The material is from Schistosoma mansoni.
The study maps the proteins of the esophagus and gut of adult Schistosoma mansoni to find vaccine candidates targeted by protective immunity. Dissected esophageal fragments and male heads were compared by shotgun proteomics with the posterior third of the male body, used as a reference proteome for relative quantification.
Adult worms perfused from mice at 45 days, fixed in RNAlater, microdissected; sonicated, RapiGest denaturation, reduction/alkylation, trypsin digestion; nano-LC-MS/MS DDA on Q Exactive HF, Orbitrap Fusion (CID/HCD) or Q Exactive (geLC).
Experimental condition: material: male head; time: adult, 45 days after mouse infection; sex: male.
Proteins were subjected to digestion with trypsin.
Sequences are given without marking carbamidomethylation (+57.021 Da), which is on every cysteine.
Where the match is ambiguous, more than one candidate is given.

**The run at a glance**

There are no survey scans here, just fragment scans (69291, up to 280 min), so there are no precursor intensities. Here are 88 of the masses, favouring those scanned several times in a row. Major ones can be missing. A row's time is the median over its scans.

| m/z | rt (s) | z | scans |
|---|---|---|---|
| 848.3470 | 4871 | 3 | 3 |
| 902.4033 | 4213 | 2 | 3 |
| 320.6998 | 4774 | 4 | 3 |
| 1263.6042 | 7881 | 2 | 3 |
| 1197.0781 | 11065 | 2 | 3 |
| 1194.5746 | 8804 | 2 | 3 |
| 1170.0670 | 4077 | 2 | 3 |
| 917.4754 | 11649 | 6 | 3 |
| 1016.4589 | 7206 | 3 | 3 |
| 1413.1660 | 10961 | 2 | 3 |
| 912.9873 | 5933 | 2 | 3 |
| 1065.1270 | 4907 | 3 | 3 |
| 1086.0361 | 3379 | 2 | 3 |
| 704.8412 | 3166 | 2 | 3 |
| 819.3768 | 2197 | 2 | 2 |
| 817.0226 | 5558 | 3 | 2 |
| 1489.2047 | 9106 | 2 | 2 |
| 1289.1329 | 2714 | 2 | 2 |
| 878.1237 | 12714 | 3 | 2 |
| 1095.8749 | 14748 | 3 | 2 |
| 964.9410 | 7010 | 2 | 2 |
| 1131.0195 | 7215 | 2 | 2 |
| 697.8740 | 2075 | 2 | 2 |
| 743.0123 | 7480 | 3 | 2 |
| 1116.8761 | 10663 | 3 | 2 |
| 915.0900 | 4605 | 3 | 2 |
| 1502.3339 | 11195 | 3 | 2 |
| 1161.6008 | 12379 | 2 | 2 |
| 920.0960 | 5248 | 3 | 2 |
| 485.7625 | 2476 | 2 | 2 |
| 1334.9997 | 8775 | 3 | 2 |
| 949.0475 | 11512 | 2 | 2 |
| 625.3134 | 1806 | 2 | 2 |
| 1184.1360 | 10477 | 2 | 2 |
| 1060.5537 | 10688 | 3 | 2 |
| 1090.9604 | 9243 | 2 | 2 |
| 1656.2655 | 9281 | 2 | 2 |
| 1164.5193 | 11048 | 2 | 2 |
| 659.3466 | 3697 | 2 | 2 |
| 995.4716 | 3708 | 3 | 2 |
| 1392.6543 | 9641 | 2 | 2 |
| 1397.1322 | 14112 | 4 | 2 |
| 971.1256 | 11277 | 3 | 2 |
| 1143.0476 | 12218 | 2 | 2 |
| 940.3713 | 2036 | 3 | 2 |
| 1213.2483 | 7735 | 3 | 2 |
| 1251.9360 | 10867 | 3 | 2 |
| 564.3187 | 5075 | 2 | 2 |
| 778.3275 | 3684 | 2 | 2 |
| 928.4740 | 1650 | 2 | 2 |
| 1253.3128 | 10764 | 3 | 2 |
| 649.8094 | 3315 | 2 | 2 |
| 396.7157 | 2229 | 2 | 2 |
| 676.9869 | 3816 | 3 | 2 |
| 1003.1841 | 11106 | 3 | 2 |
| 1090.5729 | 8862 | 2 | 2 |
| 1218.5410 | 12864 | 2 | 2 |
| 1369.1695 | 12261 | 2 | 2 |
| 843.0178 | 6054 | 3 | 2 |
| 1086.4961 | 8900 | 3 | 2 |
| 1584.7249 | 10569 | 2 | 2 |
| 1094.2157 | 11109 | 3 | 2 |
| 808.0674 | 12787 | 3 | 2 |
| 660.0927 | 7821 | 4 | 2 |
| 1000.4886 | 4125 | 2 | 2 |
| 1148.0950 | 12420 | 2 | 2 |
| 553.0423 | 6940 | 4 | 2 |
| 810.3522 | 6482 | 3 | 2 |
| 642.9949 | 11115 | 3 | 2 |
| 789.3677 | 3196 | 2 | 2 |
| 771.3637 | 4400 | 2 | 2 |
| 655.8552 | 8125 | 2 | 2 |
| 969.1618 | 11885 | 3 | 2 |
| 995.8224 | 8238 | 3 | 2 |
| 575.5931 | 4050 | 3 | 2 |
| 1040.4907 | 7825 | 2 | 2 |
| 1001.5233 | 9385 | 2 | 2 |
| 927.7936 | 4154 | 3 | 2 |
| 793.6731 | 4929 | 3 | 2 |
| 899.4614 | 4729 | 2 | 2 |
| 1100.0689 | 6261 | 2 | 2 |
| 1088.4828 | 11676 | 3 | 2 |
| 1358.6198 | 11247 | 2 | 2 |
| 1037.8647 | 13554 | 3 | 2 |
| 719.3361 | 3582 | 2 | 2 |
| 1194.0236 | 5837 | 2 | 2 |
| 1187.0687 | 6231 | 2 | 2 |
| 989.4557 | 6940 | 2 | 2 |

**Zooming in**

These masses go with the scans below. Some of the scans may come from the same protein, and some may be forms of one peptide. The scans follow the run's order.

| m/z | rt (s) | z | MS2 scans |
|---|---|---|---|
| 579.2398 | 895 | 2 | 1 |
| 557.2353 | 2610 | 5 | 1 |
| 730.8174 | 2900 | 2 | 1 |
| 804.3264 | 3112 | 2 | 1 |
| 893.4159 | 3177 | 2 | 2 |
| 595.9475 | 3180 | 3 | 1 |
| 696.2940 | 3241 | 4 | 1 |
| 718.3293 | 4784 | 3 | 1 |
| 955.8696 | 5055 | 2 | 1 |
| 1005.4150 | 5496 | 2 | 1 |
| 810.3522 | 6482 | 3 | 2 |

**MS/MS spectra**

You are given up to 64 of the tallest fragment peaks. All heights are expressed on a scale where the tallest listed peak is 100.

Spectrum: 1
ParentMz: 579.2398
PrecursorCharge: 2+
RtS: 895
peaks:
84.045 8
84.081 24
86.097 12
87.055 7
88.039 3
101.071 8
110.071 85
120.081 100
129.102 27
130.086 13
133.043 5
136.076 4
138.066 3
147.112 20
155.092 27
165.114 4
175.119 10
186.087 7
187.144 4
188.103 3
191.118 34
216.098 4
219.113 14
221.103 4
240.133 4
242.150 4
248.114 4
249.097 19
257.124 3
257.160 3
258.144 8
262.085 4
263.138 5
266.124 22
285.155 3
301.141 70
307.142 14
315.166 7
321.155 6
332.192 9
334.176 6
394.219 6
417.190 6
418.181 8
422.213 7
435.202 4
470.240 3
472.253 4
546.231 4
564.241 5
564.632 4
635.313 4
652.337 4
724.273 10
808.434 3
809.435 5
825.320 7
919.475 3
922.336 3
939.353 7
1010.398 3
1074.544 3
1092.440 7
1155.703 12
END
Assigned peaks:
147.11 y1
307.14 y2
435.20 y3
564.24 y4
724.27 y5
825.32 y6
1010.40 y8
219.11 b2
129.10 y1-H2O
130.09 y1-NH3
417.19 y3-H2O
546.23 y4-H2O
922.34 y7-NH3
191.12 a2
84.05 imm E-H2O
84.08 imm K-NH3
87.06 imm N
101.07 imm Q
120.08 imm F
133.04 imm C(cam)
Proposed peptide: FANTCEQCK, almost certain
Source protein: LIMPETin (B1AAM6)

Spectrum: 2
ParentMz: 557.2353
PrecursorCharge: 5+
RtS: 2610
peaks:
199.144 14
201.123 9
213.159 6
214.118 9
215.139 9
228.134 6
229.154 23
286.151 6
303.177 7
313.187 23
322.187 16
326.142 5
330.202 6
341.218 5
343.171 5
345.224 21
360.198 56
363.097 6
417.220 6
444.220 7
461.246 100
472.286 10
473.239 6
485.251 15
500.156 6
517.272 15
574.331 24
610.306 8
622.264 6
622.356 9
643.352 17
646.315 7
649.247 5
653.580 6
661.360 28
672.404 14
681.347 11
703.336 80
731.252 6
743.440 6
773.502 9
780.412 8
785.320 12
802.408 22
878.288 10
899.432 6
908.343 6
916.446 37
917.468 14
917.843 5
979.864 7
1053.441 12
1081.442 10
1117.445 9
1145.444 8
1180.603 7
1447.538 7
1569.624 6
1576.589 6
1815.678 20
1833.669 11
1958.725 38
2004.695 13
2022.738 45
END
Assigned peaks:
303.18 y2
360.20 y3
461.25 y4
574.33 y5
661.36 y6
1145.44 b9
2022.74 b16
286.15 y2-NH3
343.17 y3-NH3
444.22 y4-NH3
643.35 y6-H2O
1081.44 b9-CH4SO
1958.73 b16-CH4SO
2004.70 b16-H2O
1117.45 a9
363.10 SCD internal
500.16 HSCD internal
Proposed peptide: [Acetyl]-M[Oxidation]EQEHHTGHFACHSCDVSLTGQR, highly likely
Source protein: LIMPETin (B1AAM6)

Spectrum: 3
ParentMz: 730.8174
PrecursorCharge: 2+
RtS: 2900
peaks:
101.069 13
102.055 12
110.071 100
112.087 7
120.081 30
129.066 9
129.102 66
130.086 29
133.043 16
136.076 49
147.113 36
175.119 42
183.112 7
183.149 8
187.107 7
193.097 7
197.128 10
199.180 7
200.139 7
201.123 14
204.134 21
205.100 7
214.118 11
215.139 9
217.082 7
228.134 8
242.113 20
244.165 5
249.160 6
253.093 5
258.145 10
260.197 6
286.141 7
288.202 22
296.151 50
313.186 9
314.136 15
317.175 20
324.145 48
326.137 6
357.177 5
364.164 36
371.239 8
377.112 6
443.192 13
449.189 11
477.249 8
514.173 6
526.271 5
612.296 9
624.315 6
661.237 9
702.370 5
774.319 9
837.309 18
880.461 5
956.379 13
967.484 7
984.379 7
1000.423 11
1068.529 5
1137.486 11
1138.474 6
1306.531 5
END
Assigned peaks:
147.11 y1
204.13 y2
364.16 y3
477.25 y4
624.32 y5
1000.42 y8
1137.49 y9
324.15 b2
837.31 b6
984.38 b7
129.10 y1-H2O
130.09 y1-NH3
187.11 y2-NH3
1306.53 y10-NH3
443.19 b3-H2O
296.15 a2
956.38 a7
217.08 SE internal
377.11 SEC internal
514.17 HSEC internal
102.06 imm E
110.07 imm H
120.08 imm F
133.04 imm C(cam)
Proposed peptide: HWHSECFLCGK, highly likely
Source protein: LIMPETin (B1AAM6)

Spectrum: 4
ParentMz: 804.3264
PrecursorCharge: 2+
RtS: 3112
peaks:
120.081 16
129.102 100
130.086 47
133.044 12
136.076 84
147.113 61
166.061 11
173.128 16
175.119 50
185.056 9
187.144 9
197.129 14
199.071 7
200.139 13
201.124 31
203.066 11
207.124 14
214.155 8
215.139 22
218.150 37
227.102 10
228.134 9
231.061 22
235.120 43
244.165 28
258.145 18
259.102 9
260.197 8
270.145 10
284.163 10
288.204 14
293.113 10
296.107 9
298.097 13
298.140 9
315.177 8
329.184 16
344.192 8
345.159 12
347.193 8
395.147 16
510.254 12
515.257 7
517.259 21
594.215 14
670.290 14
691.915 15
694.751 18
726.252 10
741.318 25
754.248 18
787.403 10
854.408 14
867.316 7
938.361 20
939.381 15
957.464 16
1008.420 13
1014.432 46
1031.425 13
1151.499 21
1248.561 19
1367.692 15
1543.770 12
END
Assigned peaks:
147.11 y1
218.15 y2
347.19 y3
510.25 y4
670.29 y5
741.32 y6
854.41 y7
1014.43 y8
1151.50 y9
1248.56 y10
231.06 b2
594.22 b5
754.25 b6
867.32 b7
938.36 b8
129.10 y1-H2O
130.09 y1-NH3
200.14 y2-H2O
201.12 y2-NH3
329.18 y3-H2O
203.07 a2
726.25 a6
207.12 PH-CO internal
227.10 EP internal
235.12 PH internal
293.11 YE internal
298.10 HC internal
345.16 CLA internal
395.15 PHC internal
133.04 imm C(cam)
136.08 imm Y
Proposed peptide: DDEPHCLACYEAK, almost certain
Source protein: LIMPETin (B1AAM6)

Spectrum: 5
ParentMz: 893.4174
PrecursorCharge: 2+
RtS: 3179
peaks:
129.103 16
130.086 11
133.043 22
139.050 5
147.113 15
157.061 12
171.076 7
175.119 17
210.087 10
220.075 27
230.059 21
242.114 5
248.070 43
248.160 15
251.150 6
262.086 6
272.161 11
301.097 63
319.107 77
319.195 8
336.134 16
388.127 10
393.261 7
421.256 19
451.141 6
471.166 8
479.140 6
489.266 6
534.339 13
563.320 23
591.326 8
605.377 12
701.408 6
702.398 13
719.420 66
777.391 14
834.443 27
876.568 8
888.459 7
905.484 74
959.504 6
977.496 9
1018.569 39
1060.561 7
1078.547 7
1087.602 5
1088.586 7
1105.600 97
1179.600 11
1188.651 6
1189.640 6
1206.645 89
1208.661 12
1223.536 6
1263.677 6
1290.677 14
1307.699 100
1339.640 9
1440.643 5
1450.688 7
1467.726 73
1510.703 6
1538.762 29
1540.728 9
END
Assigned peaks:
147.11 y1
248.16 y2
319.20 y3
563.32 y5
719.42 y6
834.44 y7
905.48 y8
1018.57 y9
1105.60 y10
1206.65 y11
1307.70 y12
1467.73 y13
1538.76 y14
248.07 b2
319.11 b3
479.14 b4
129.10 y1-H2O
130.09 y1-NH3
701.41 y6-H2O
702.40 y6-NH3
888.46 y8-NH3
1087.60 y10-H2O
1088.59 y10-NH3
1290.68 y12-NH3
1450.69 y13-NH3
230.06 b2-H2O
301.10 b3-H2O
133.04 a1
220.08 a2
451.14 a4
262.09 CT internal
272.16 SLA internal
Proposed peptide: CSACTTSLADRPFATK, almost certain
Source protein: LIMPETin (B1AAM6)

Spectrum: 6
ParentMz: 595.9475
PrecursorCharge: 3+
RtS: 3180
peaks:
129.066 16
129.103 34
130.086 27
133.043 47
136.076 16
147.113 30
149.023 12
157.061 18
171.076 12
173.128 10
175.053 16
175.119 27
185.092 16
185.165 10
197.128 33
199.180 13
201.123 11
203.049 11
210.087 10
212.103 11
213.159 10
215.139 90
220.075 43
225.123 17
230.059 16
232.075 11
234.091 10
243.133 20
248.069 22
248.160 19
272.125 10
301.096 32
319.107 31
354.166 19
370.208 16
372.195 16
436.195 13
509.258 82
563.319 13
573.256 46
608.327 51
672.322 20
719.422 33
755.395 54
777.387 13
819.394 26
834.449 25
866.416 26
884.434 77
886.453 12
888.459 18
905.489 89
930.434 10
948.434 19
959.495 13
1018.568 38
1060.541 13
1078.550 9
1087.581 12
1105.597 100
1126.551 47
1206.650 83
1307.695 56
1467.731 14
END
The same neutral mass as scan 5, in a different charge state and at about the same time. Shared peaks include that scan's y6, y7, y8, y9, y10, y11, y12 and y13.
Assigned peaks:
147.11 y1
248.16 y2
563.32 y5
719.42 y6
834.45 y7
905.49 y8
1018.57 y9
1105.60 y10
1206.65 y11
1307.70 y12
1467.73 y13
248.07 b2
319.11 b3
129.10 y1-H2O
130.09 y1-NH3
225.12 y4-NH3^2
888.46 y8-NH3
1087.58 y10-H2O
230.06 b2-H2O
301.10 b3-H2O
133.04 a1
220.08 a2
173.13 SL-CO internal
201.12 SL internal
232.08 AC internal
Proposed peptide: CSACTTSLADRPFATK, almost certain
Source protein: LIMPETin (B1AAM6)

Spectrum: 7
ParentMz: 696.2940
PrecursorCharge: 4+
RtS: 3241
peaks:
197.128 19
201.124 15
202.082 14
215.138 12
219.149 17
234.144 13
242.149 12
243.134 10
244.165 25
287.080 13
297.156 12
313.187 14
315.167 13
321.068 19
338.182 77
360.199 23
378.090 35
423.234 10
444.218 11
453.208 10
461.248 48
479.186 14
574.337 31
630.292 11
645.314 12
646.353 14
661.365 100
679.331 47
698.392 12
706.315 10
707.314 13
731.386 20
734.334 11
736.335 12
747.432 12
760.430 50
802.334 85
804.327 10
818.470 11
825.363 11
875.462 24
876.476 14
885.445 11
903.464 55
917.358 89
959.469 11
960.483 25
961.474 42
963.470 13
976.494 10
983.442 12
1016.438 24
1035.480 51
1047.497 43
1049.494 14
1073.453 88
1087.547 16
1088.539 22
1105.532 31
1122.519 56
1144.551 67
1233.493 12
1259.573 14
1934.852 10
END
Same neutral mass as scan 2, in a different charge state, but 11 min later. Recurring here: that scan's y3, y4, y5 and y6.
Assigned peaks:
360.20 y3
461.25 y4
574.34 y5
661.37 y6
760.43 y7
875.46 y8
1035.48 y9
1122.52 y10
1259.57 y11
630.29 y11^2
736.34 y19^3
444.22 y4-NH3
Proposed peptide: [Acetyl]-M[Oxidation]EQEHHTGHFACHSCDVSLTGQR, highly likely
Source protein: LIMPETin (B1AAM6)

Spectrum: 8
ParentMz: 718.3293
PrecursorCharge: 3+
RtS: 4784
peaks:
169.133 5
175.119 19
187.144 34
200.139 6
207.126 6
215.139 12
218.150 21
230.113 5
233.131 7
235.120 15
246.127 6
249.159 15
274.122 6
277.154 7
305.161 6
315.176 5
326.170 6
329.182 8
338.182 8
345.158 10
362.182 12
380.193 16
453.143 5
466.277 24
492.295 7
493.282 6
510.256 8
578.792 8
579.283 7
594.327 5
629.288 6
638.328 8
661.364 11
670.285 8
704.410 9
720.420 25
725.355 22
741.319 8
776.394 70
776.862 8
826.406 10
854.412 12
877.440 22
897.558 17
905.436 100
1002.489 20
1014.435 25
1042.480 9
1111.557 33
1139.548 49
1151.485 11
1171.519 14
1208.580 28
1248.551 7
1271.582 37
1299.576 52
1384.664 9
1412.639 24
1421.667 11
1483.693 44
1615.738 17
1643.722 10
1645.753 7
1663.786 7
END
Compared with scan 4, this peptide measures about 545.33 Da heavier. The peaks in common include that scan's y2, y4, y5, y6, y7, y8, y9 and y10. Shifted by that mass: that scan's b2 to 776.39 (b6 here), b5 to 1139.55 (b9 here), b6 to 1299.58 (b10 here), b8 to 1483.69 (b12 here).
Assigned peaks:
218.15 y2
510.26 y4
670.29 y5
741.32 y6
854.41 y7
1014.44 y8
1151.49 y9
1248.55 y10
277.15 b2
661.36 b5
776.39 b6
905.44 b7
1002.49 b8
1139.55 b9
1299.58 b10
1483.69 b12
1643.72 b13
200.14 y2-H2O
329.18 y3-H2O
249.16 a2
877.44 a7
1111.56 a9
1271.58 a10
1615.74 a13
235.12 PH internal
246.13 CL-CO internal
274.12 CL internal
345.16 CLA internal
453.14 CYE internal
Proposed peptide: YILRDDEPHCLACYEAK, almost certain
Source protein: LIMPETin (B1AAM6)

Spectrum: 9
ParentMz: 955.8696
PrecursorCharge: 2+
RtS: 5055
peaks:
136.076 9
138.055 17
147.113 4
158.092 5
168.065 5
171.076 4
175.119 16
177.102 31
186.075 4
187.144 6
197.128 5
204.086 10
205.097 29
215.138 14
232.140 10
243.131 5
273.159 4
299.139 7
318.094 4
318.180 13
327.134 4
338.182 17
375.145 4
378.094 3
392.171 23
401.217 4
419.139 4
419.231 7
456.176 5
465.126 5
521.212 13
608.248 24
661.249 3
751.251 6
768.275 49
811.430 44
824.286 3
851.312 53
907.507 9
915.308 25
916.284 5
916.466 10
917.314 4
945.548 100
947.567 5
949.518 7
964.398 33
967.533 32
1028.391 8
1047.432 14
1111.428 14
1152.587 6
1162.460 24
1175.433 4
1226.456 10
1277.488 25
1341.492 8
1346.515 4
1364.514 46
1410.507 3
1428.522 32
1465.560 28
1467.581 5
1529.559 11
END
Assigned peaks:
175.12 y1
232.14 y2
392.17 y3
521.21 y4
608.25 y5
768.28 y6
915.31 y7
1028.39 y8
1175.43 y9
205.10 b2
318.18 b3
419.23 b4
158.09 y1-NH3
375.15 y3-NH3
751.25 y6-NH3
851.31 y7-CH4SO
964.40 y8-CH4SO
1111.43 y9-CH4SO
1226.46 y10-CH4SO
1341.49 y11-CH4SO
1428.52 y12-CH4SO
1529.56 y13-CH4SO
401.22 b4-H2O
177.10 a2
318.09 SDD internal
378.09 DDM[Oxidation] internal
419.14 TSDD internal
465.13 SDDM[Oxidation] internal
Proposed peptide: GFLTSDDM[Oxidation]IM[Oxidation]CSECGR, almost certain
Source protein: LIMPETin (B1AAM6)

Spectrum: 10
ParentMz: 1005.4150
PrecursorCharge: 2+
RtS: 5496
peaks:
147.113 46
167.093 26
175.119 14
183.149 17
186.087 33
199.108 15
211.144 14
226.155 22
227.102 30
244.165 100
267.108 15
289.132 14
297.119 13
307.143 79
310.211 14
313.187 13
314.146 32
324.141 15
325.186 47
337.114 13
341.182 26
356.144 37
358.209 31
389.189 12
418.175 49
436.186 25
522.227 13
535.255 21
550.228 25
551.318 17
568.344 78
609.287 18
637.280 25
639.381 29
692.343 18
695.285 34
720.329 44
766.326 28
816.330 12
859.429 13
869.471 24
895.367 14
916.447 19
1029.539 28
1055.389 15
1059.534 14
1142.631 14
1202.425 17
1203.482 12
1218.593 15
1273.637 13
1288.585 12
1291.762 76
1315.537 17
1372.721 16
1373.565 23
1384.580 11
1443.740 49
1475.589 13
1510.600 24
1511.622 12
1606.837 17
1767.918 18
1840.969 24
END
Assigned peaks:
147.11 y1
307.14 y2
436.19 y3
535.26 y4
695.29 y5
1373.57 y10
1510.60 y11
186.09 b2
314.15 b3
637.28 b5
766.33 b6
895.37 b7
1055.39 b8
1315.54 b10
1475.59 b11
289.13 y2-H2O
418.18 y3-H2O
297.12 b3-NH3
609.29 a5
Proposed peptide: GQQWHEECFLCVECK, almost certain
Source protein: LIMPETin (B1AAM6)

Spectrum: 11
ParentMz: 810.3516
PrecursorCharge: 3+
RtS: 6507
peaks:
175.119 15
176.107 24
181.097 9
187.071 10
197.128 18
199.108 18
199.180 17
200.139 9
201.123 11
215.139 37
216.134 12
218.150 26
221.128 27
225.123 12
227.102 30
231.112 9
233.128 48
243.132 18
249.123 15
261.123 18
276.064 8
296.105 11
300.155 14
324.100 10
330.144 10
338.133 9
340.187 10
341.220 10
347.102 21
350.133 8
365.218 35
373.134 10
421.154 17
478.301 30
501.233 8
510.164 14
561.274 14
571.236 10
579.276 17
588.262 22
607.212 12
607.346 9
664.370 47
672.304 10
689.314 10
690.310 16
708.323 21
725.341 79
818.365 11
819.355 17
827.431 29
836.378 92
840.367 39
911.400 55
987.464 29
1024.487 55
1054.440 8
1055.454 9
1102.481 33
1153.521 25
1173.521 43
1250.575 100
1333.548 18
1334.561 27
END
Assigned peaks:
218.15 y2
365.22 y3
478.30 y4
607.35 y5
664.37 y6
827.43 y7
987.46 y8
1102.48 y9
1173.52 y10
1333.55 y11
249.12 b2
579.28 b5
708.32 b6
836.38 b7
200.14 y2-H2O
201.12 y2-NH3
231.11 b2-H2O
561.27 b5-H2O
690.31 b6-H2O
818.37 b7-H2O
819.36 b7-NH3
221.13 a2
300.16 GEL internal
347.10 CAD internal
350.13 YGE internal
373.13 DEQ internal
421.15 PYC internal
501.23 KDEQ internal
510.16 YCAD internal
1334.56 y11+i
Proposed peptide: FTSKDEQPYCADCYGELFAK, almost certain
Source protein: LIMPETin (B1AAM6)

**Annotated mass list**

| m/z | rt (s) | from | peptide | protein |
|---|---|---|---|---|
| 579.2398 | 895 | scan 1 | FANTCEQCK | LIMPETin (B1AAM6) |
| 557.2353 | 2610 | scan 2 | [Acetyl]-M[Oxidation]EQEHHTGHFACHSCDVSLTGQR | LIMPETin (B1AAM6) |
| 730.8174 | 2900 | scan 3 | HWHSECFLCGK | LIMPETin (B1AAM6) |
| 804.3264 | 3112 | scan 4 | DDEPHCLACYEAK | LIMPETin (B1AAM6) |
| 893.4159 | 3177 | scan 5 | CSACTTSLADRPFATK | LIMPETin (B1AAM6) |
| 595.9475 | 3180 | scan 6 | CSACTTSLADRPFATK | LIMPETin (B1AAM6) |
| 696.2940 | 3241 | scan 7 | [Acetyl]-M[Oxidation]EQEHHTGHFACHSCDVSLTGQR | LIMPETin (B1AAM6) |
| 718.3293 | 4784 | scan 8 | YILRDDEPHCLACYEAK | LIMPETin (B1AAM6) |
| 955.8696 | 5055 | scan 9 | GFLTSDDM[Oxidation]IM[Oxidation]CSECGR | LIMPETin (B1AAM6) |
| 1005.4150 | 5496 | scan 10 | GQQWHEECFLCVECK | LIMPETin (B1AAM6) |
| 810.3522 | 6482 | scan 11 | FTSKDEQPYCADCYGELFAK | LIMPETin (B1AAM6) |

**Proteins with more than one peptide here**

- Scans 1, 2, 3, 4, 5, 6, 7, 8, 9, 10 and 11: 9 peptides of LIMPETin (B1AAM6). These scans cover residues 275-323, 347-362, 398-412, 479-498, 522-532 and 541-556 of its 556 residues.